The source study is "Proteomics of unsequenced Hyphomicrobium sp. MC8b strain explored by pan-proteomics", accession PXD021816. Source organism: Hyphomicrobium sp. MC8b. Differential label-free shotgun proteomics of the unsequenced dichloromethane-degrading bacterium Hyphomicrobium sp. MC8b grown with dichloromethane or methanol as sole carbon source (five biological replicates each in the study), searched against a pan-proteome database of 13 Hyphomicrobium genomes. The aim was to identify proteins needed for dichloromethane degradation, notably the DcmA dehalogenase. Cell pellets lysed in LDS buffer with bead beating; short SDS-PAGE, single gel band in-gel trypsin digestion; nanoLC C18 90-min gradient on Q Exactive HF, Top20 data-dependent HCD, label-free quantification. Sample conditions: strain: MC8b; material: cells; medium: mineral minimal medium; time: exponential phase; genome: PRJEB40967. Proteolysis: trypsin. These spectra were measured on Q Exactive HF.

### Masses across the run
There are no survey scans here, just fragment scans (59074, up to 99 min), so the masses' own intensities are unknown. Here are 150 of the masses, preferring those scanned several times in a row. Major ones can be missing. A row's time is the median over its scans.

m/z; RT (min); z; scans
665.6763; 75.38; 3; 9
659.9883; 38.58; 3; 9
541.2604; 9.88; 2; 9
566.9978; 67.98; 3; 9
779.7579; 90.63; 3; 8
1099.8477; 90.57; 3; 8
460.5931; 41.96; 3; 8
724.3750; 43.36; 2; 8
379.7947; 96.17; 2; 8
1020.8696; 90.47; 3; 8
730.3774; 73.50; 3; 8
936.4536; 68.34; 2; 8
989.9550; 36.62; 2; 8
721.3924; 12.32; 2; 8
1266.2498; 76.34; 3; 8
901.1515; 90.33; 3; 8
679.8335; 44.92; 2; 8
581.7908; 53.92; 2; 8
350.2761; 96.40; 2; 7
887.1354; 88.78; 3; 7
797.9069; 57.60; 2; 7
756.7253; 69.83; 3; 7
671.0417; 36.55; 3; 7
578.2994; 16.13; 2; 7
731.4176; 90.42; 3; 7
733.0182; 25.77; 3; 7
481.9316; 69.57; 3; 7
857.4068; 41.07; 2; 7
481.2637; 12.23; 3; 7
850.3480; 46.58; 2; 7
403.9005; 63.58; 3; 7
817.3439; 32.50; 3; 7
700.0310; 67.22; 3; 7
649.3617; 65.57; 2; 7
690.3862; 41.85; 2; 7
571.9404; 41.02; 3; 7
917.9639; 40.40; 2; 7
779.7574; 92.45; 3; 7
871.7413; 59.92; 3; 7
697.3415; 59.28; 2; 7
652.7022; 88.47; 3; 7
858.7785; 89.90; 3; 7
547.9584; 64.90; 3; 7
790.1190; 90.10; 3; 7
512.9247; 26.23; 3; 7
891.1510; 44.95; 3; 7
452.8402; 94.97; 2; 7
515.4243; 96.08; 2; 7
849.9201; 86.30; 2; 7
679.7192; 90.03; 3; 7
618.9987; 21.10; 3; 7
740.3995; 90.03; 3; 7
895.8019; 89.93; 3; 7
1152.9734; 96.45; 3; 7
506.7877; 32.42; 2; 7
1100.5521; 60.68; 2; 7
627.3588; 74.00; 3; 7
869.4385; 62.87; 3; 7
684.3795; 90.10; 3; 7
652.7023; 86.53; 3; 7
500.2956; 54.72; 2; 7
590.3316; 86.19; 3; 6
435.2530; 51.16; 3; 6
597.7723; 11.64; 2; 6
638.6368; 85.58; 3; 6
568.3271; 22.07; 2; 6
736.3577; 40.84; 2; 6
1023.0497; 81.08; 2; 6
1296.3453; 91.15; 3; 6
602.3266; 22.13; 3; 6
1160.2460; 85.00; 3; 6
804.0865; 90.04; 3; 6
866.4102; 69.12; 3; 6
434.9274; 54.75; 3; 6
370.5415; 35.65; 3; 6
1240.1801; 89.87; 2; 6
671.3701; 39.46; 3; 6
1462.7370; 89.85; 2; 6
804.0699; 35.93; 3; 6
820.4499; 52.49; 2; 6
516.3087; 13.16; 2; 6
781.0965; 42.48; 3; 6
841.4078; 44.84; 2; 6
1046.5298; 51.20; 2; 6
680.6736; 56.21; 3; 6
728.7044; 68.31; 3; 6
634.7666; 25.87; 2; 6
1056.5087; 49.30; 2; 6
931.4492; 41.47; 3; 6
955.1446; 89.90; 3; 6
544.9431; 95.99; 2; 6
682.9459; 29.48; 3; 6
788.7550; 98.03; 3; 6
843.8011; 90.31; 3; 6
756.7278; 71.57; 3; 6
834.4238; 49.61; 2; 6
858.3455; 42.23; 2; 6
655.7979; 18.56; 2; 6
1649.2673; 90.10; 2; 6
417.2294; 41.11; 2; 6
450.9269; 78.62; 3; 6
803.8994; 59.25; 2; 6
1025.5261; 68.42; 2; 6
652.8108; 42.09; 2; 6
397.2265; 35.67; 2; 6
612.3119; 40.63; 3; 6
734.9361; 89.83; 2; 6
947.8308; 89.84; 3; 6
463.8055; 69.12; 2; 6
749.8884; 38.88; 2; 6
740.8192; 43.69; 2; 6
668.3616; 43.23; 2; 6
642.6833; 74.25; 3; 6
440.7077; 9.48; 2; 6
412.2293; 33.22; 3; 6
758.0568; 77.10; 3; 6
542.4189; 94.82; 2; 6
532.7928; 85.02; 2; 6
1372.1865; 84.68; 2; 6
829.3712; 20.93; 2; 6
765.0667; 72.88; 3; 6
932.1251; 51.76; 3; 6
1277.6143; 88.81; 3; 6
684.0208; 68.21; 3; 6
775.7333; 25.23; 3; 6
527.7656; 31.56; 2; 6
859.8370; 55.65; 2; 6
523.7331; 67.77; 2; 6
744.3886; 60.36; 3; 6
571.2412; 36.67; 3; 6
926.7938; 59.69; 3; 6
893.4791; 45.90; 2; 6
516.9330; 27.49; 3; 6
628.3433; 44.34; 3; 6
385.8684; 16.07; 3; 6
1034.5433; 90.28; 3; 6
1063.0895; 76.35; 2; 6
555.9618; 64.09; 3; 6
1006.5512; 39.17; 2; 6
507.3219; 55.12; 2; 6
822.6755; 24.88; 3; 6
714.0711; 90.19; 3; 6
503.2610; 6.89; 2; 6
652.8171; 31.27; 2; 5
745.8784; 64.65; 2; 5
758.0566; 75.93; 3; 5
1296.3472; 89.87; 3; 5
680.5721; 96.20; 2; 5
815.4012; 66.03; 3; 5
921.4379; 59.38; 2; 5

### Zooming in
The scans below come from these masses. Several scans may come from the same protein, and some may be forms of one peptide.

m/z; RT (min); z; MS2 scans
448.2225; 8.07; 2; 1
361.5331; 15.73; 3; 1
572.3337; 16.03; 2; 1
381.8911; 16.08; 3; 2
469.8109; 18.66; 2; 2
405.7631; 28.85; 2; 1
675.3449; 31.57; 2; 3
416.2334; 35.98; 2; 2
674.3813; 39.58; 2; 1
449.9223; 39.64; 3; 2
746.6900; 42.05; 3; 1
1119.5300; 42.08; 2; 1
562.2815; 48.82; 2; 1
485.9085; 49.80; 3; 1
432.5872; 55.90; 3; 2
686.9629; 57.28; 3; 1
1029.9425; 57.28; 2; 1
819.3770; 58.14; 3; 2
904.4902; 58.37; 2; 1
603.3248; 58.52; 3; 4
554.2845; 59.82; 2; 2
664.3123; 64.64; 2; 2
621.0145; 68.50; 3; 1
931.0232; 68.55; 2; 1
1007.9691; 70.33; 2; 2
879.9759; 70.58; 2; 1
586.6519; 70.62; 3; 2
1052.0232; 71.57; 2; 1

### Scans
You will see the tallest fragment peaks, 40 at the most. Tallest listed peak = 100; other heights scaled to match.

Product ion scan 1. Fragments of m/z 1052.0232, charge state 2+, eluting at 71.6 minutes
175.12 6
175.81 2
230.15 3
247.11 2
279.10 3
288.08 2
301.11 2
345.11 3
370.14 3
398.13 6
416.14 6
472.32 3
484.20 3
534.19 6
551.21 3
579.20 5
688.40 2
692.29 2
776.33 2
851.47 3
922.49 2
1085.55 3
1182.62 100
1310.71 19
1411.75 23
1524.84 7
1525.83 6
Assigned peaks: 175.12 -> y(1), 472.32 -> y(4), 688.40 -> y(6), 851.47 -> y(7), 922.49 -> y(8), 1085.55 -> y(9), 1182.62 -> y(10), 1310.71 -> y(11), 1411.75 -> y(12), 1524.84 -> y(13), 301.11 -> b(4), 416.14 -> b(5), 579.20 -> b(6), 692.29 -> b(7), 398.13 -> b(5)-H2O, 551.21 -> a(6), 230.15 -> int TK, 279.10 -> int DY, 288.08 -> int GDD, 345.11 -> int GGDD
First choice: AGGDDYLTKPYAYSELLAR (confident)
Protein: Two component transcriptional regulator, winged helix family (SAMN04488557_4198, A0A1I7NWZ6, Hyphomicrobium facile)

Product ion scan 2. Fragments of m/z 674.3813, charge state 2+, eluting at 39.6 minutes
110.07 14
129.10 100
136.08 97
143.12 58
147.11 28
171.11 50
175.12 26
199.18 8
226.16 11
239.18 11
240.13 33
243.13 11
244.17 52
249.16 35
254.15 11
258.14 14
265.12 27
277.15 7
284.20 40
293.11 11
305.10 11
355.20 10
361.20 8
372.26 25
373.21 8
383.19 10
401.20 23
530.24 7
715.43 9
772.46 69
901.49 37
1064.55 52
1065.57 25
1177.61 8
Assigned peaks: 147.11 -> y(1), 244.17 -> y(2), 372.26 -> y(3), 715.43 -> y(6), 772.46 -> y(7), 901.49 -> y(8), 1064.55 -> y(9), 171.11 -> b(2), 284.20 -> b(3), 129.10 -> y(1)-H2O, 226.16 -> y(2)-H2O, 143.12 -> a(2), 240.13 -> int EK-H2O, 243.13 -> int LE, 249.16 -> int IY-CO, 258.14 -> int EK, 265.12 -> int YE-CO, 277.15 -> int IY, 293.11 -> int YE, 355.20 -> int EKP, 401.20 -> int EGTL, 136.08 -> immonium Y
First choice: GLIYEGTLEKPK (confident)
Protein: Arginine--tRNA ligase (argS, A0A1I7NEG5, Hyphomicrobium facile)

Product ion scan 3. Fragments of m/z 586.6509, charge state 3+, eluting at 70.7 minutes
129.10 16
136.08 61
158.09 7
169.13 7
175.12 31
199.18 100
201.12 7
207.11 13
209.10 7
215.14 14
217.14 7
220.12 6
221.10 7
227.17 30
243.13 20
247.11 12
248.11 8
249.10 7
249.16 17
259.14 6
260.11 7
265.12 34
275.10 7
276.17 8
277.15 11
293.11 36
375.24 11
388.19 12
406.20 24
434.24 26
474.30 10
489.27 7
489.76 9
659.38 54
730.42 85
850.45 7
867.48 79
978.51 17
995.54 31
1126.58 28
Assigned peaks: 175.12 -> y(1), 276.17 -> y(2), 375.24 -> y(3), 474.30 -> y(4), 659.38 -> y(6), 730.42 -> y(7), 867.48 -> y(8), 434.24 -> y(8)++, 995.54 -> y(9), 1126.58 -> y(10), 227.17 -> b(2), 158.09 -> y(1)-NH3, 259.14 -> y(2)-NH3, 850.45 -> y(8)-NH3, 978.51 -> y(9)-NH3, 489.27 -> y(9)-H2O++, 489.76 -> y(9)-NH3++, 199.18 -> a(2), 201.12 -> int VT, 209.10 -> int HA, 215.14 -> int LE-CO, 243.13 -> int LE, 249.16 -> int YL-CO, 260.11 -> int MQ, 265.12 -> int EY-CO, 275.10 -> int EY-H2O, 277.15 -> int YL, 293.11 -> int EY, 388.19 -> int LEY-H2O, 406.20 -> int LEY, 136.08 -> immonium Y
First choice: LLEYLMQHAGQVVTR (confident)
Protein: Two component transcriptional regulator, winged helix family (SAMN04488557_4198, A0A1I7NWZ6, Hyphomicrobium facile)

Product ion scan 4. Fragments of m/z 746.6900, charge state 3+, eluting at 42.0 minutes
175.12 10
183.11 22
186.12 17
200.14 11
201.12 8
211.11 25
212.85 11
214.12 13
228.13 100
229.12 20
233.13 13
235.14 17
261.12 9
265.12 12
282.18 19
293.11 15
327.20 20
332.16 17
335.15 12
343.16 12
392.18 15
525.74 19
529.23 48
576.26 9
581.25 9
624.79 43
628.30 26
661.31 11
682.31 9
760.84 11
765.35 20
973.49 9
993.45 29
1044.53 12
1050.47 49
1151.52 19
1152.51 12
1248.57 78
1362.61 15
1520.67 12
Assigned peaks: 175.12 -> y(1), 335.15 -> y(2), 529.23 -> y(4), 265.12 -> y(4)++, 628.30 -> y(5), 765.35 -> y(6), 993.45 -> y(8), 1050.47 -> y(9), 525.74 -> y(9)++, 1151.52 -> y(10), 576.26 -> y(10)++, 1248.57 -> y(11), 624.79 -> y(11)++, 1362.61 -> y(12), 1520.67 -> y(14), 760.84 -> y(14)++, 228.13 -> b(2), 327.20 -> b(3), 211.11 -> b(2)-NH3, 200.14 -> a(2), 186.12 -> int NV-CO, 201.12 -> int VE-CO, 214.12 -> int NV, 229.12 -> int VE, 293.11 -> int EY, 343.16 -> int NVE, 392.18 -> int VEY
First choice: LNVEYVSANPTGPMHVGHC(+57.02)R (confident)
Protein: Arginine--tRNA ligase (argS, A0A1I7NEG5, Hyphomicrobium facile)

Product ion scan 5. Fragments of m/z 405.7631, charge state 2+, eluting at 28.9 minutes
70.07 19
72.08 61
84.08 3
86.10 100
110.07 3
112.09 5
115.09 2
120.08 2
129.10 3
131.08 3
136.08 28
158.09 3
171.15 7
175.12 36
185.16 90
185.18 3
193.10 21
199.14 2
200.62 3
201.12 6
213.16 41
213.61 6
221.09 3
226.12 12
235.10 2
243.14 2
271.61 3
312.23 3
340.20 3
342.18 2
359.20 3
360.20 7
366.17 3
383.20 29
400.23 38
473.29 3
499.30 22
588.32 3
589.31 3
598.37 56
Assigned peaks: 175.12 -> y(1), 400.23 -> y(3), 499.30 -> y(4), 598.37 -> y(5), 213.16 -> b(2), 312.23 -> b(3), 158.09 -> y(1)-NH3, 383.20 -> y(3)-NH3, 185.16 -> a(2), 171.15 -> int VV-CO, 199.14 -> int VV, 226.12 -> int PQ, 70.07 -> immonium P, 72.08 -> immonium V, 86.10 -> immonium L/I, 112.09 -> immonium R-NH3
First choice: VIVVPQR (probable)
Protein: Leucine--tRNA ligase (leuS, A0A1I7NSD5, Hyphomicrobium facile)

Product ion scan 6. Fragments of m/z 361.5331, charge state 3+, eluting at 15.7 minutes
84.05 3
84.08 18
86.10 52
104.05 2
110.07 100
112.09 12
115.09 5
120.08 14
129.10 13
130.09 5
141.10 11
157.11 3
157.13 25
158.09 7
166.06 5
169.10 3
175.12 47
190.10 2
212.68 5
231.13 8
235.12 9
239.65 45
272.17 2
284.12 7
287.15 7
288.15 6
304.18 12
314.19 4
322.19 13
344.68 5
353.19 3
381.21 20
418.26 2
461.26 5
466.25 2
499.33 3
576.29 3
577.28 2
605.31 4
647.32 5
Assigned peaks: 175.12 -> y(1), 322.19 -> y(2), 239.65 -> y(3)++, 381.21 -> b(6)++, 157.11 -> y(1)-H2O, 158.09 -> y(1)-NH3, 304.18 -> y(2)-H2O, 461.26 -> y(3)-NH3, 231.13 -> y(3)-NH3++, 576.29 -> y(4)-NH3, 86.10 -> immonium L/I, 112.09 -> immonium R-NH3, 120.08 -> immonium F
First choice: GYRLDRFR (possible)
Protein: Sarcosine oxidase subunit beta (HYPDE_38763, N0BB07, Hyphomicrobium denitrificans), if the peptide is right

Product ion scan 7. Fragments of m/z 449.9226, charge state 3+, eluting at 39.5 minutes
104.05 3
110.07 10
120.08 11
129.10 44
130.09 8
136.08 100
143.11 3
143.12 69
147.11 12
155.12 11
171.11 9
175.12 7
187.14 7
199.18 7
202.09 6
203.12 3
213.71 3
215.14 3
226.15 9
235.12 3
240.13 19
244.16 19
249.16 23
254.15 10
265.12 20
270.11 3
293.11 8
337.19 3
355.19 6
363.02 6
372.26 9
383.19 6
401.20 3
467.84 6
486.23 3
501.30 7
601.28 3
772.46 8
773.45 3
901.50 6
The same neutral mass as scan 2, in a different charge state and at about the same time. Recurring here: scan 2's b(2), y(1), y(2), y(3), y(7) and y(8).
Assigned peaks: 147.11 -> y(1), 244.16 -> y(2), 372.26 -> y(3), 501.30 -> y(4), 772.46 -> y(7), 901.50 -> y(8), 171.11 -> b(2), 129.10 -> y(1)-H2O, 130.09 -> y(1)-NH3, 226.15 -> y(2)-H2O, 143.12 -> a(2), 187.14 -> int TL-CO, 215.14 -> int TL, 265.12 -> int YE-CO, 293.11 -> int YE, 337.19 -> int EKP-H2O, 355.19 -> int EKP, 401.20 -> int EGTL, 136.08 -> immonium Y
First choice: GLIYEGTLEKPK (confident)
Protein: Arginine--tRNA ligase (argS, A0A1I7NEG5, Hyphomicrobium facile)

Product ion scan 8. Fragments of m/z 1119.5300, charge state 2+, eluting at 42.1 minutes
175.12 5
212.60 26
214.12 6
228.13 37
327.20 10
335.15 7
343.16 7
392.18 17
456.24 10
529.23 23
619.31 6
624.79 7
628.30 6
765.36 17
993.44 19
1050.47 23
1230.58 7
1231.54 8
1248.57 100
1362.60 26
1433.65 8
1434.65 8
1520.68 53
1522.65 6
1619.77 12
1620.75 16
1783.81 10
Same neutral mass as scan 4, at another charge and at about the same time. Shared peaks include that scan's y(5), y(6), y(8), y(9), y(11), y(11)++, y(12) and y(14).
Assigned peaks: 175.12 -> y(1), 335.15 -> y(2), 529.23 -> y(4), 628.30 -> y(5), 765.36 -> y(6), 993.44 -> y(8), 1050.47 -> y(9), 1248.57 -> y(11), 624.79 -> y(11)++, 1362.60 -> y(12), 1433.65 -> y(13), 1520.68 -> y(14), 1619.77 -> y(15), 228.13 -> b(2), 327.20 -> b(3), 456.24 -> b(4), 619.31 -> b(5), 1230.58 -> y(11)-H2O, 1231.54 -> y(11)-NH3, 214.12 -> int NV, 343.16 -> int NVE, 392.18 -> int VEY, 1434.65 -> y(13) isotope
First choice: LNVEYVSANPTGPMHVGHC(+57.02)R (confident)
Protein: Arginine--tRNA ligase (argS, A0A1I7NEG5, Hyphomicrobium facile)

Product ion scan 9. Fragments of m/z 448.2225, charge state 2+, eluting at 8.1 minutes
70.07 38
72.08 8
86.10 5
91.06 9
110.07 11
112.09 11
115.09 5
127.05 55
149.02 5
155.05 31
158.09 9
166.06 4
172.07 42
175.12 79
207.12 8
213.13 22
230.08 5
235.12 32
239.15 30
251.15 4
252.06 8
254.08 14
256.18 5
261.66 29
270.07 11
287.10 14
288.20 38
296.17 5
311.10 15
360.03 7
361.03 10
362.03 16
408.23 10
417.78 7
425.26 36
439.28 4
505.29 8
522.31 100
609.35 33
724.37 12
Assigned peaks: 175.12 -> y(1), 288.20 -> y(2), 425.26 -> y(3), 522.31 -> y(4), 261.66 -> y(4)++, 609.35 -> y(5), 724.37 -> y(6), 172.07 -> b(2), 287.10 -> b(3), 158.09 -> y(1)-NH3, 408.23 -> y(3)-NH3, 505.29 -> y(4)-NH3, 296.17 -> y(5)-H2O++, 155.05 -> b(2)-NH3, 270.07 -> b(3)-NH3, 207.12 -> int PH-CO, 230.08 -> int ND, 235.12 -> int PH, 251.15 -> int HL, 70.07 -> immonium P, 86.10 -> immonium L/I, 110.07 -> immonium H, 112.09 -> immonium R-NH3
First choice: GNDSPHLR (confident)
Protein: Arginine--tRNA ligase (argS, A0A1I7NEG5, Hyphomicrobium facile)

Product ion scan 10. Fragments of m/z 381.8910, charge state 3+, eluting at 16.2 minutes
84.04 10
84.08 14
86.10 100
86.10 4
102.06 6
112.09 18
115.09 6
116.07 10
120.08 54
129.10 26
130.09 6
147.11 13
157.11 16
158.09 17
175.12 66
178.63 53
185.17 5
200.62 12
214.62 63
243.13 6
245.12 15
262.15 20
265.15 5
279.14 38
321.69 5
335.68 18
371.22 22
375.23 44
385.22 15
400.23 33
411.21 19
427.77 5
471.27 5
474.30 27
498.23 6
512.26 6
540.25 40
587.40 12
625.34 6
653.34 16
Assigned peaks: 175.12 -> y(1), 262.15 -> y(2), 375.23 -> y(3), 474.30 -> y(4), 157.11 -> b(2)++, 214.62 -> b(3)++, 279.14 -> b(4)++, 335.68 -> b(5)++, 385.22 -> b(6)++, 158.09 -> y(1)-NH3, 245.12 -> y(2)-NH3, 411.21 -> b(3)-NH3, 540.25 -> b(4)-NH3, 653.34 -> b(5)-NH3, 243.13 -> int EL, 84.04 -> immonium E-H2O, 86.10 -> immonium L/I, 102.06 -> immonium E, 112.09 -> immonium R-NH3
First choice: RRDELVISR (confident)
Protein: Leucine--tRNA ligase (leuS, A0A1I7NSD5, Hyphomicrobium facile)

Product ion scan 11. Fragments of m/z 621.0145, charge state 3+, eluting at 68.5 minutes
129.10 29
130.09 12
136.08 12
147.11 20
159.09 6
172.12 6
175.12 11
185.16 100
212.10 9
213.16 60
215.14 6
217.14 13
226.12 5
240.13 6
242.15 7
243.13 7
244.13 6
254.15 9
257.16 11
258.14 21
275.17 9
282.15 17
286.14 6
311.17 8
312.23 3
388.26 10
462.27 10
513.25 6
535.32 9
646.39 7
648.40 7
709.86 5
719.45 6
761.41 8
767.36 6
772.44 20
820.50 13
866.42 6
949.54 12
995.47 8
Assigned peaks: 147.11 -> y(1), 275.17 -> y(2), 388.26 -> y(3), 535.32 -> y(4), 648.40 -> y(5), 719.45 -> y(6), 820.50 -> y(7), 949.54 -> y(8), 213.16 -> b(2), 312.23 -> b(3), 129.10 -> y(1)-H2O, 130.09 -> y(1)-NH3, 257.16 -> y(2)-H2O, 258.14 -> y(2)-NH3, 709.86 -> y(12)-H2O++, 185.16 -> a(2), 215.14 -> int IE-CO, 242.15 -> int LQ, 243.13 -> int IE, 244.13 -> int DK
First choice: VLVIEDDKETALFLQK (confident)
Protein: Two component transcriptional regulator, winged helix family (SAMN04488557_4198, A0A1I7NWZ6, Hyphomicrobium facile)

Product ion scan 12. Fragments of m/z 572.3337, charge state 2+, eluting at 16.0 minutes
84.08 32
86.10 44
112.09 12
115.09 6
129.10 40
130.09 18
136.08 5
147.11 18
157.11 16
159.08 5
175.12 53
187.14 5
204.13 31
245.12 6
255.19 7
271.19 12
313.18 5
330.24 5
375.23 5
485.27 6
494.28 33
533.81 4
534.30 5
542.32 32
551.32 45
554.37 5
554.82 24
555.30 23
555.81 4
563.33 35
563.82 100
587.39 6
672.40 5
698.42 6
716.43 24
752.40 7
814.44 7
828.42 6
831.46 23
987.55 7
Assigned peaks: 175.12 -> y(1), 375.23 -> y(3), 587.39 -> y(5), 716.43 -> y(6), 831.46 -> y(7), 987.55 -> y(8), 494.28 -> y(8)++, 485.27 -> b(8)++, 157.11 -> y(1)-H2O, 245.12 -> y(2)-NH3, 698.42 -> y(6)-H2O, 814.44 -> y(7)-NH3, 752.40 -> b(6)-NH3, 563.33 -> prec-H2O++, 563.82 -> prec-NH3++, 86.10 -> immonium L/I, 112.09 -> immonium R-NH3
First choice: RRDELVISR (confident)
Protein: Leucine--tRNA ligase (leuS, A0A1I7NSD5, Hyphomicrobium facile)

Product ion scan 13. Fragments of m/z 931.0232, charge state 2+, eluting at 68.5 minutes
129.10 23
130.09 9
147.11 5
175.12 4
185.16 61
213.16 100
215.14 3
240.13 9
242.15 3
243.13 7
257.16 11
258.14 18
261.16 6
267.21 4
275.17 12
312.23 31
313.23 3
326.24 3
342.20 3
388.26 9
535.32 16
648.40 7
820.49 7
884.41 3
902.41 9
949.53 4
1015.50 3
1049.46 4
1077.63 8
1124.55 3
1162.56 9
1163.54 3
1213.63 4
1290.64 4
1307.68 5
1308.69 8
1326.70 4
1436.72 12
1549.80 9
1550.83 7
The same neutral mass as scan 11, in a different charge state and at about the same time. Recurring here: that scan's b(3), y(1), y(2), y(3), y(4), y(5), y(7) and y(8).
Assigned peaks: 147.11 -> y(1), 275.17 -> y(2), 388.26 -> y(3), 535.32 -> y(4), 648.40 -> y(5), 820.49 -> y(7), 949.53 -> y(8), 1077.63 -> y(9), 1307.68 -> y(11), 1436.72 -> y(12), 1549.80 -> y(13), 213.16 -> b(2), 312.23 -> b(3), 1213.63 -> b(11), 1326.70 -> b(12), 129.10 -> y(1)-H2O, 130.09 -> y(1)-NH3, 257.16 -> y(2)-H2O, 258.14 -> y(2)-NH3, 1290.64 -> y(11)-NH3, 1308.69 -> b(12)-H2O, 185.16 -> a(2), 215.14 -> int IE-CO, 242.15 -> int LQ, 243.13 -> int IE, 326.24 -> int LVI, 342.20 -> int VIE
First choice: VLVIEDDKETALFLQK (confident)
Protein: Two component transcriptional regulator, winged helix family (SAMN04488557_4198, A0A1I7NWZ6, Hyphomicrobium facile)

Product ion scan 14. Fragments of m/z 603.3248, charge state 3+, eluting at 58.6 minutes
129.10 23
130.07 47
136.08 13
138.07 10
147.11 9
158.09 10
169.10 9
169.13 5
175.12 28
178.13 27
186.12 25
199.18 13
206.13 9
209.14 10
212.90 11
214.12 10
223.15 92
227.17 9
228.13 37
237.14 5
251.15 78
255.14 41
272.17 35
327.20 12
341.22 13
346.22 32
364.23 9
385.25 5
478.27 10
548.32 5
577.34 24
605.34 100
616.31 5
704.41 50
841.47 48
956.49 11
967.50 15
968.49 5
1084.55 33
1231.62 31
Assigned peaks: 175.12 -> y(1), 272.17 -> y(2), 385.25 -> y(3), 548.32 -> y(4), 605.34 -> y(5), 704.41 -> y(6), 841.47 -> y(7), 956.49 -> y(8), 1084.55 -> y(10), 1231.62 -> y(11), 616.31 -> y(11)++, 251.15 -> b(2), 364.23 -> b(3), 478.27 -> b(4), 577.34 -> b(5), 967.50 -> b(9), 158.09 -> y(1)-NH3, 255.14 -> y(2)-NH3, 346.22 -> b(3)-H2O, 223.15 -> a(2), 186.12 -> int NV-CO, 199.18 -> int LI-CO, 209.14 -> int HV-CO, 214.12 -> int NV, 227.17 -> int LI, 228.13 -> int IN, 237.14 -> int HV, 327.20 -> int INV, 341.22 -> int LIN, 136.08 -> immonium Y
First choice: HLINVFGADHVGYIPR (confident)
Protein: Arginine--tRNA ligase (argS, A0A1I7NEG5, Hyphomicrobium facile)

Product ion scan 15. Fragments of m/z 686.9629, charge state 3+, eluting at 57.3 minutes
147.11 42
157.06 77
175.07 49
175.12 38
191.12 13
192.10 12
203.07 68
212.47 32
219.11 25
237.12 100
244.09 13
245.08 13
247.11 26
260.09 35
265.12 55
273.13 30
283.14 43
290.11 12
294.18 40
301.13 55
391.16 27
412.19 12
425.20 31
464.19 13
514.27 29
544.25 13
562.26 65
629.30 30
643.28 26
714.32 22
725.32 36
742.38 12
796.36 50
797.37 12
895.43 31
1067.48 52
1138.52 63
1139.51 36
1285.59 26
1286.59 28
Assigned peaks: 147.11 -> y(1), 425.20 -> y(3), 562.26 -> y(4), 725.32 -> y(5), 796.36 -> y(6), 895.43 -> y(7), 1067.48 -> y(9), 1138.52 -> y(10), 1285.59 -> y(11), 203.07 -> b(2), 260.09 -> b(3), 544.25 -> y(4)-H2O, 175.07 -> a(2), 191.12 -> int FA-CO, 219.11 -> int FA, 237.12 -> int YT-CO, 244.09 -> int AGD, 247.11 -> int YT-H2O, 265.12 -> int YT, 273.13 -> int YH-CO, 301.13 -> int YH, 391.16 -> int FAGD, 412.19 -> int TYF, 464.19 -> int YHY, 1286.59 -> y(11) isotope
First choice: SDGSYTYFAGDVAYHYDK (confident)
Protein: Arginine--tRNA ligase (argS, A0A1I7NEG5, Hyphomicrobium facile)

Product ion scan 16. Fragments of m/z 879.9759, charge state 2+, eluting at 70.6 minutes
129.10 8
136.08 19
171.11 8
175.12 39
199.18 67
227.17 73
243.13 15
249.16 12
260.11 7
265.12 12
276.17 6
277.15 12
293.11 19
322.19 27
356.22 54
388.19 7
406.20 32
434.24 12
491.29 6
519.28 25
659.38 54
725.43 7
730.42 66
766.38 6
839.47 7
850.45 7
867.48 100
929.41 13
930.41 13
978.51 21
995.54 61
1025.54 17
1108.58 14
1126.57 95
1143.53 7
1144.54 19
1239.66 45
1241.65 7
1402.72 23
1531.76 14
Assigned peaks: 175.12 -> y(1), 276.17 -> y(2), 659.38 -> y(6), 730.42 -> y(7), 867.48 -> y(8), 434.24 -> y(8)++, 995.54 -> y(9), 1126.57 -> y(10), 1239.66 -> y(11), 1402.72 -> y(12), 1531.76 -> y(13), 766.38 -> y(13)++, 227.17 -> b(2), 356.22 -> b(3), 519.28 -> b(4), 850.45 -> y(8)-NH3, 978.51 -> y(9)-NH3, 199.18 -> a(2), 491.29 -> a(4), 243.13 -> int LE, 249.16 -> int YL-CO, 260.11 -> int MQ, 265.12 -> int EY-CO, 277.15 -> int YL, 293.11 -> int EY, 388.19 -> int LEY-H2O, 406.20 -> int LEY, 136.08 -> immonium Y
First choice: LLEYLMQHAGQVVTR via the M+1 peak (confident)
Protein: Two component transcriptional regulator, winged helix family (SAMN04488557_4198, A0A1I7NWZ6, Hyphomicrobium facile)

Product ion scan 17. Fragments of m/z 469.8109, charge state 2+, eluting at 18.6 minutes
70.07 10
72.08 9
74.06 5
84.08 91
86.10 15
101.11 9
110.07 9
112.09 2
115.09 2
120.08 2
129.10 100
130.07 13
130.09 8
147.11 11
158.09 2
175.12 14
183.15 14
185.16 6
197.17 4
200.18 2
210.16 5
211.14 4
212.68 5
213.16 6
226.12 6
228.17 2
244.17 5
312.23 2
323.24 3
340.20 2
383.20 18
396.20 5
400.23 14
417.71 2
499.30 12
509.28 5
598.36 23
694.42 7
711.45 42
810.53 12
Compared with scan 5, the neutral mass is about 128.10 Da heavier. Shared peaks include scan 5's y(1), y(3), y(4) and y(5).
Assigned peaks: 175.12 -> y(1), 400.23 -> y(3), 499.30 -> y(4), 598.36 -> y(5), 711.45 -> y(6), 810.53 -> y(7), 228.17 -> b(2), 158.09 -> y(1)-NH3, 383.20 -> y(3)-NH3, 694.42 -> y(6)-NH3, 210.16 -> b(2)-H2O, 211.14 -> b(2)-NH3, 323.24 -> b(3)-H2O, 101.11 -> a(1), 200.18 -> a(2), 185.16 -> int VI-CO, 213.16 -> int VI, 226.12 -> int PQ, 312.23 -> int VIV, 70.07 -> immonium P, 72.08 -> immonium V, 84.08 -> immonium K-NH3, 86.10 -> immonium L/I, 112.09 -> immonium R-NH3
First choice: KVIVVPQR (confident)
Protein: Leucine--tRNA ligase (leuS, A0A1I7NSD5, Hyphomicrobium facile)

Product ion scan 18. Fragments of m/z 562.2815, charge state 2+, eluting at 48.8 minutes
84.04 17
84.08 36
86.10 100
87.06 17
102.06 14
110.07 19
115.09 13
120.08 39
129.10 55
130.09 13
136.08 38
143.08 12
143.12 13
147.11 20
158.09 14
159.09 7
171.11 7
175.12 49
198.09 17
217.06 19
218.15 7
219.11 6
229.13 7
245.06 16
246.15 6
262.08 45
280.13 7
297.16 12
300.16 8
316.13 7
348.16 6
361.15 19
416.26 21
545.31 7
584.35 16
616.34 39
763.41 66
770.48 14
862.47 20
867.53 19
Assigned peaks: none made
First choice: none found

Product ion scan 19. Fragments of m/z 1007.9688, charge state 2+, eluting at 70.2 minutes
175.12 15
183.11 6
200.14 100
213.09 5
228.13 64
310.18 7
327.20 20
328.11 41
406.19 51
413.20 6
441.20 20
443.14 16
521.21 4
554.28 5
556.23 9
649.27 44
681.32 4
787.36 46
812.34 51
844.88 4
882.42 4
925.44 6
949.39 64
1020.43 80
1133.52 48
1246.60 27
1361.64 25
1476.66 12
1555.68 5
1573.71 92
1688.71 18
Assigned peaks: 175.12 -> y(1), 406.19 -> y(3), 521.21 -> y(4), 649.27 -> y(6), 812.34 -> y(7), 949.39 -> y(8), 1020.43 -> y(9), 1133.52 -> y(10), 1246.60 -> y(11), 1361.64 -> y(12), 681.32 -> y(12)++, 1476.66 -> y(13), 1573.71 -> y(14), 787.36 -> y(14)++, 1688.71 -> y(15), 844.88 -> y(15)++, 228.13 -> b(2), 327.20 -> b(3), 882.42 -> b(8), 1555.68 -> y(14)-H2O, 310.18 -> b(3)-NH3, 200.14 -> a(2), 213.09 -> int DP, 328.11 -> int DPD, 441.20 -> int PDDI, 443.14 -> int DPDD, 554.28 -> int PDDII
First choice: NLVDPDDIIAHYGADC(+57.02)AR (confident)
Protein: Leucine--tRNA ligase (leuS, A0A1I7NSD5, Hyphomicrobium facile)

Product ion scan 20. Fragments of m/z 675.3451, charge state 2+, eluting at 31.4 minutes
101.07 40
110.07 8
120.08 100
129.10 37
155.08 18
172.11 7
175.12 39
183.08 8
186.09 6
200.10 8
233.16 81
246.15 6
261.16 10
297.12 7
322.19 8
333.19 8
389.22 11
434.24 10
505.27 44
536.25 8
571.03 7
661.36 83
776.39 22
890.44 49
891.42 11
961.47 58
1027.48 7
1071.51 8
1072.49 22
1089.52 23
Assigned peaks: 175.12 -> y(1), 246.15 -> y(2), 333.19 -> y(3), 434.24 -> y(4), 505.27 -> y(5), 661.36 -> y(7), 776.39 -> y(8), 890.44 -> y(9), 961.47 -> y(10), 1089.52 -> y(11), 261.16 -> b(2), 389.22 -> b(3), 1071.51 -> y(11)-H2O, 1072.49 -> y(11)-NH3, 536.25 -> y(11)-H2O++, 233.16 -> a(2), 172.11 -> int QA-CO, 186.09 -> int AN, 200.10 -> int QA, 101.07 -> immonium Q, 120.08 -> immonium F
First choice: FIQANDGVATSAR (confident)
Protein: Arginine--tRNA ligase (argS, A0A1I7NEG5, Hyphomicrobium facile)

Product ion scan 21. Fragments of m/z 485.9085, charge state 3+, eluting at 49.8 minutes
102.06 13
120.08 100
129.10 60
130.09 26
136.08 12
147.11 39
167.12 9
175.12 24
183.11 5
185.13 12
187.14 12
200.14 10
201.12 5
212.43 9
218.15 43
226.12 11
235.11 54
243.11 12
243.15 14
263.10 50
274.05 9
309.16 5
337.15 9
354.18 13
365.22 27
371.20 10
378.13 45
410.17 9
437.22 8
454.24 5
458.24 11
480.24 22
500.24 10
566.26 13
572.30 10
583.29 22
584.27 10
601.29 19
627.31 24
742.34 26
Assigned peaks: 147.11 -> y(1), 218.15 -> y(2), 365.22 -> y(3), 183.11 -> y(3)++, 480.24 -> y(4), 627.31 -> y(5), 742.34 -> y(6), 243.15 -> b(2), 371.20 -> b(3), 500.24 -> b(4), 601.29 -> b(5), 129.10 -> y(1)-H2O, 130.09 -> y(1)-NH3, 200.14 -> y(2)-H2O, 201.12 -> y(2)-NH3, 226.12 -> b(2)-NH3, 354.18 -> b(3)-NH3, 583.29 -> b(5)-H2O, 235.11 -> int DF-CO, 243.11 -> int NQ, 263.10 -> int DF, 378.13 -> int DFD, 410.17 -> int FDF, 102.06 -> immonium E, 120.08 -> immonium F
First choice: KNQETLDFDFAK (confident)
Protein: Arginine--tRNA ligase (argS, A0A1I7NEG5, Hyphomicrobium facile)

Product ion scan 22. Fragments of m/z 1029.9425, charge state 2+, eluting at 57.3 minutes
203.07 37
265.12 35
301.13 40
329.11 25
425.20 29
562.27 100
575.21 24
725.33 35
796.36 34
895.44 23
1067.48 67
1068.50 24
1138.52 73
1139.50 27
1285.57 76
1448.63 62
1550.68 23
Same neutral mass as scan 15, in a different charge state and at about the same time. Recurring here: that scan's y(3), y(4), y(5), y(6), y(7), y(9), y(10) and y(11).
Assigned peaks: 425.20 -> y(3), 562.27 -> y(4), 725.33 -> y(5), 796.36 -> y(6), 895.44 -> y(7), 1067.48 -> y(9), 1138.52 -> y(10), 1285.57 -> y(11), 1448.63 -> y(12), 203.07 -> b(2), 329.11 -> b(4)-H2O, 265.12 -> int YT, 301.13 -> int YH
First choice: SDGSYTYFAGDVAYHYDK (confident)
Protein: Arginine--tRNA ligase (argS, A0A1I7NEG5, Hyphomicrobium facile)

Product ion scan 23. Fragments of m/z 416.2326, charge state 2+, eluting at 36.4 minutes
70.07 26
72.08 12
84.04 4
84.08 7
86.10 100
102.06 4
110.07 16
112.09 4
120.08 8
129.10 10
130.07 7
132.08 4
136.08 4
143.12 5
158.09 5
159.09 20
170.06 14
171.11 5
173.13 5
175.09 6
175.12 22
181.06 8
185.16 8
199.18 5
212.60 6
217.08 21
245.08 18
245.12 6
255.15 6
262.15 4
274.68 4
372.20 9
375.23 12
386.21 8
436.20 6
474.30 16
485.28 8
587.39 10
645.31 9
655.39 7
Against scan 10, the neutral mass is about 312.20 Da lighter. Recurring here: scan 10's y(1), y(2), y(3) and y(4).
Assigned peaks: 175.12 -> y(1), 262.15 -> y(2), 375.23 -> y(3), 474.30 -> y(4), 587.39 -> y(5), 245.08 -> b(2), 158.09 -> y(1)-NH3, 245.12 -> y(2)-NH3, 217.08 -> a(2), 72.08 -> immonium V, 84.04 -> immonium E-H2O, 86.10 -> immonium L/I, 102.06 -> immonium E, 112.09 -> immonium R-NH3
First choice: DELVISR (confident)
Protein: Leucine--tRNA ligase (leuS, A0A1I7NSD5, Hyphomicrobium facile)

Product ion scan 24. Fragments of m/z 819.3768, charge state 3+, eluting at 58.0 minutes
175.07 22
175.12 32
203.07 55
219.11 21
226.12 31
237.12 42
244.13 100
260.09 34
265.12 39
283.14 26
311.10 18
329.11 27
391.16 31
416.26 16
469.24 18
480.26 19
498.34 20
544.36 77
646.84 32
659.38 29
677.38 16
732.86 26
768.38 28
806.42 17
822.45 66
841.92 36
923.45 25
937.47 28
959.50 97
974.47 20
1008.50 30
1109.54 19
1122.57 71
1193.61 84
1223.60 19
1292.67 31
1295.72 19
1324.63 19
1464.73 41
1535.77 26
Compared with scan 22, the neutral mass is about 397.24 Da heavier. Shared peaks include that scan's b(2). Shifted by that mass: that scan's y(3) to 822.45 (y(6) here), y(4) to 959.50 (y(7) here), y(5) to 1122.57 (y(8) here), y(6) to 1193.61 (y(9) here), y(7) to 1292.67 (y(10) here).
Assigned peaks: 175.12 -> y(1), 416.26 -> y(3), 544.36 -> y(4), 659.38 -> y(5), 822.45 -> y(6), 959.50 -> y(7), 480.26 -> y(7)++, 1122.57 -> y(8), 1193.61 -> y(9), 1292.67 -> y(10), 646.84 -> y(10)++, 1464.73 -> y(12), 732.86 -> y(12)++, 1535.77 -> y(13), 768.38 -> y(13)++, 841.92 -> y(14)++, 923.45 -> y(15)++, 203.07 -> b(2), 260.09 -> b(3), 329.11 -> b(4)-H2O, 175.07 -> a(2), 219.11 -> int FA, 237.12 -> int YT-CO, 244.13 -> int DK, 265.12 -> int YT, 391.16 -> int FAGD
First choice: SDGSYTYFAGDVAYHYDKLQR (confident)
Protein: Arginine--tRNA ligase (argS, A0A1I7NEG5, Hyphomicrobium facile)

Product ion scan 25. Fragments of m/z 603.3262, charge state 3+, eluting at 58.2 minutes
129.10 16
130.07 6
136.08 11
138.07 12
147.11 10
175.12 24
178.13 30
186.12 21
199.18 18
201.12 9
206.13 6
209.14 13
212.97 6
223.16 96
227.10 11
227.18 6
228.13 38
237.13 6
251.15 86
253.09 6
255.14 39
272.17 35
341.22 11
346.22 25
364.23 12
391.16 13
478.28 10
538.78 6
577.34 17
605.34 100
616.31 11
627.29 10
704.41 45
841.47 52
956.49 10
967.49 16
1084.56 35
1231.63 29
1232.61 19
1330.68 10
Same precursor as scan 14 and at about the same time. Shared peaks include that scan's y(2), y(5), y(6), y(7), y(8), y(10), y(11) and y(11)++.
Assigned peaks: 175.12 -> y(1), 272.17 -> y(2), 605.34 -> y(5), 704.41 -> y(6), 841.47 -> y(7), 956.49 -> y(8), 1084.56 -> y(10), 1231.63 -> y(11), 616.31 -> y(11)++, 1330.68 -> y(12), 251.15 -> b(2), 364.23 -> b(3), 478.28 -> b(4), 577.34 -> b(5), 967.49 -> b(9), 255.14 -> y(2)-NH3, 346.22 -> b(3)-H2O, 223.16 -> a(2), 199.18 -> int LI-CO, 209.14 -> int HV-CO, 227.18 -> int LI, 228.13 -> int IN, 237.13 -> int HV, 253.09 -> int DH, 341.22 -> int LIN, 391.16 -> int FGAD, 136.08 -> immonium Y
First choice: HLINVFGADHVGYIPR (confident)
Protein: Arginine--tRNA ligase (argS, A0A1I7NEG5, Hyphomicrobium facile)

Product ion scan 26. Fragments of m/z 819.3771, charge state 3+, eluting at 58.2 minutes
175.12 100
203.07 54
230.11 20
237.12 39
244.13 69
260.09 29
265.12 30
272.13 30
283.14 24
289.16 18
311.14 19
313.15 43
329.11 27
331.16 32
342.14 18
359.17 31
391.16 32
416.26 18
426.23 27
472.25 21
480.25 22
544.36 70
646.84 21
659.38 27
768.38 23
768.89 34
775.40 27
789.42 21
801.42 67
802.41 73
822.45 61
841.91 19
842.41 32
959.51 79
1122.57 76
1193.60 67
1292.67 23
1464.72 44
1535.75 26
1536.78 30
The same precursor as scan 24 and at about the same time. Recurring here: scan 24's y(8), y(9), y(10), y(10)++, y(12), y(13), y(13)++ and y(14)++.
Assigned peaks: 175.12 -> y(1), 416.26 -> y(3), 544.36 -> y(4), 659.38 -> y(5), 822.45 -> y(6), 959.51 -> y(7), 480.25 -> y(7)++, 1122.57 -> y(8), 1193.60 -> y(9), 1292.67 -> y(10), 646.84 -> y(10)++, 1464.72 -> y(12), 1535.75 -> y(13), 768.38 -> y(13)++, 841.91 -> y(14)++, 203.07 -> b(2), 260.09 -> b(3), 329.11 -> b(4)-H2O, 237.12 -> int YT-CO, 244.13 -> int DK, 265.12 -> int YT, 283.14 -> int YF-CO, 311.14 -> int YF, 391.16 -> int FAGD, 842.41 -> y(14)++ isotope
First choice: SDGSYTYFAGDVAYHYDKLQR (confident)
Protein: Arginine--tRNA ligase (argS, A0A1I7NEG5, Hyphomicrobium facile)

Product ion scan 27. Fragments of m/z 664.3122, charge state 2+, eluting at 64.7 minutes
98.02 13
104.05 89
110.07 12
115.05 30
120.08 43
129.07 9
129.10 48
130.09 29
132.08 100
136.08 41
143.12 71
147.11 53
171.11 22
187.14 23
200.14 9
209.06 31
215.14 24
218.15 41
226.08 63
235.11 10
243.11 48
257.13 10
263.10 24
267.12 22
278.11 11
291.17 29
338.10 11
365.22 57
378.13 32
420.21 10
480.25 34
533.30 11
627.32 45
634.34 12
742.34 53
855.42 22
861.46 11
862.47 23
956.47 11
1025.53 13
Against scan 21, the neutral mass is about 128.09 Da lighter. The peaks in common include that scan's y(1), y(2), y(3), y(4), y(5) and y(6). Moved by the same mass: that scan's b(3) to 243.11 (b(2) here).
Assigned peaks: 147.11 -> y(1), 218.15 -> y(2), 365.22 -> y(3), 480.25 -> y(4), 627.32 -> y(5), 742.34 -> y(6), 855.42 -> y(7), 956.47 -> y(8), 243.11 -> b(2), 129.10 -> y(1)-H2O, 130.09 -> y(1)-NH3, 200.14 -> y(2)-H2O, 226.08 -> b(2)-NH3, 378.13 -> int DFD, 120.08 -> immonium F
First choice: NQETLDFDFAK (confident)
Protein: Arginine--tRNA ligase (argS, A0A1I7NEG5, Hyphomicrobium facile)

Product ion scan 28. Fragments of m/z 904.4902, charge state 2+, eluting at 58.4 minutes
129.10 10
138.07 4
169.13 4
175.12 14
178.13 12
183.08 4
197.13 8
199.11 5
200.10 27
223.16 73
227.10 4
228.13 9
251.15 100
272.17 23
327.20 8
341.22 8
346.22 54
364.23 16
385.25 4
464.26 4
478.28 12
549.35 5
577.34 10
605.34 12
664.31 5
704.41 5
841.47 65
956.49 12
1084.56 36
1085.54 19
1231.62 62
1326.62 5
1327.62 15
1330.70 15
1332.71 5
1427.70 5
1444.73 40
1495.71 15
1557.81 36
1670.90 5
Same neutral mass as scan 25, in a different charge state and at about the same time. The peaks in common include scan 25's y(2), y(5), y(6), y(7), y(8), y(10), y(11) and y(12).
Assigned peaks: 175.12 -> y(1), 272.17 -> y(2), 385.25 -> y(3), 605.34 -> y(5), 704.41 -> y(6), 841.47 -> y(7), 956.49 -> y(8), 1084.56 -> y(10), 1231.62 -> y(11), 1330.70 -> y(12), 1444.73 -> y(13), 1557.81 -> y(14), 1670.90 -> y(15), 251.15 -> b(2), 364.23 -> b(3), 478.28 -> b(4), 577.34 -> b(5), 1427.70 -> y(13)-NH3, 346.22 -> b(3)-H2O, 223.16 -> a(2), 549.35 -> a(5), 228.13 -> int IN, 327.20 -> int INV, 341.22 -> int LIN
First choice: HLINVFGADHVGYIPR (probable)
Protein: Arginine--tRNA ligase (argS, A0A1I7NEG5, Hyphomicrobium facile)

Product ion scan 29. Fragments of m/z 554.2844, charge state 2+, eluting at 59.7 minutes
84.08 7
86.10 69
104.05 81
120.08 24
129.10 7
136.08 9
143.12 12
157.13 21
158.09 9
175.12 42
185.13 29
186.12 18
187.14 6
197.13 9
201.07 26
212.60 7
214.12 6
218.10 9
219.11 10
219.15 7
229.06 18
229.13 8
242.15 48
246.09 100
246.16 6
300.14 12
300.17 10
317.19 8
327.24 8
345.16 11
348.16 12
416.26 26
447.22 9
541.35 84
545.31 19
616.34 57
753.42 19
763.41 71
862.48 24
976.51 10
Assigned peaks: none made
First choice: unassigned

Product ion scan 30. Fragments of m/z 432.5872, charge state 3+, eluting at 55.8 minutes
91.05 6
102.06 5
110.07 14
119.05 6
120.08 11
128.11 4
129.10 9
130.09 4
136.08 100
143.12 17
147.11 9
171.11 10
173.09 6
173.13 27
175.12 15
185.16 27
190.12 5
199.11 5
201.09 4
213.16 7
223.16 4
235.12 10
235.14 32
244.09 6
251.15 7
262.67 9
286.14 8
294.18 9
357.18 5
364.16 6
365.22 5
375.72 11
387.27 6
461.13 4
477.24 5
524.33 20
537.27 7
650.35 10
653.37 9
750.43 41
Assigned peaks: 175.12 -> y(1), 387.27 -> y(3), 524.33 -> y(4), 262.67 -> y(4)++, 653.37 -> y(5), 750.43 -> y(6), 375.72 -> y(6)++, 235.14 -> a(2), 143.12 -> int GL-CO, 171.11 -> int GL, 185.16 -> int LV-CO, 213.16 -> int LV, 223.16 -> int HL-CO, 251.15 -> int HL, 364.16 -> int PEH, 477.24 -> int LPEH, 102.06 -> immonium E, 110.07 -> immonium H, 136.08 -> immonium Y
First choice: YVGLLPEHLVR (confident)

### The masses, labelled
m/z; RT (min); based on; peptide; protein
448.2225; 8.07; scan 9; GNDSPHLR; argS
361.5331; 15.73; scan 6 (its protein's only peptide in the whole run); GYRLDRFR (uncertain); Sarcosine oxidase subunit beta (N0BB07), if the peptide is right (rests on one peptide)
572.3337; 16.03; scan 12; RRDELVISR; leuS
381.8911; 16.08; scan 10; RRDELVISR; leuS
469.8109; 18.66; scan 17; KVIVVPQR; leuS
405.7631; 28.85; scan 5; VIVVPQR; leuS
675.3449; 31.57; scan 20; FIQANDGVATSAR; argS
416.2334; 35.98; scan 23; DELVISR; leuS
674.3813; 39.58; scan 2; GLIYEGTLEKPK; argS
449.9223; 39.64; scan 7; GLIYEGTLEKPK; argS
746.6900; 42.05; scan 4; LNVEYVSANPTGPMHVGHC(+57.02)R; argS
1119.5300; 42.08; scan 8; LNVEYVSANPTGPMHVGHC(+57.02)R; argS
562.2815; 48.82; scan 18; no label; -
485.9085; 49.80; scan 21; KNQETLDFDFAK; argS
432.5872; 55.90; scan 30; YVGLLPEHLVR; -
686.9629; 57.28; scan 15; SDGSYTYFAGDVAYHYDK; argS
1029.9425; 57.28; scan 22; SDGSYTYFAGDVAYHYDK; argS
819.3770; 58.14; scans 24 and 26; SDGSYTYFAGDVAYHYDKLQR; argS
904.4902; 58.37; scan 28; HLINVFGADHVGYIPR; argS
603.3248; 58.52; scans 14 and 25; HLINVFGADHVGYIPR; argS
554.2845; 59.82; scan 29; no label; -
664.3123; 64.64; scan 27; NQETLDFDFAK; argS
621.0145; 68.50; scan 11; VLVIEDDKETALFLQK; Two component transcriptional regulator, winged helix family (A0A1I7NWZ6)
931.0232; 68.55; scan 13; VLVIEDDKETALFLQK; Two component transcriptional regulator, winged helix family (A0A1I7NWZ6)
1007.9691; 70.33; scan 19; NLVDPDDIIAHYGADC(+57.02)AR; leuS
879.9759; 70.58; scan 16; LLEYLMQHAGQVVTR via the M+1 peak; Two component transcriptional regulator, winged helix family (A0A1I7NWZ6)
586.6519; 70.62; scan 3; LLEYLMQHAGQVVTR; Two component transcriptional regulator, winged helix family (A0A1I7NWZ6)
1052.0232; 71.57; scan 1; AGGDDYLTKPYAYSELLAR; Two component transcriptional regulator, winged helix family (A0A1I7NWZ6)

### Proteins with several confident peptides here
- Scans 1, 3, 11, 13 and 16: 3 peptides of Two component transcriptional regulator, winged helix family (SAMN04488557_4198, A0A1I7NWZ6, Hyphomicrobium facile). These scans cover residues 39-54, 129-147 and 194-208 of its 262 residues.
- Scans 2, 4, 7, 8, 9, 14, 15, 20, 21, 22, 24, 25, 26, 27 and 28: 9 peptides of Arginine--tRNA ligase (argS, A0A1I7NEG5, Hyphomicrobium facile). These scans cover residues 124-143, 285-296, 327-347, 351-366, 430-441 and 539-559 of its 586 residues.
- Scans 5, 10, 12, 17, 19 and 23: 5 peptides of Leucine--tRNA ligase (leuS, A0A1I7NSD5, Hyphomicrobium facile). These scans cover residues 640-657, 825-833 and 861-868 of its 874 residues.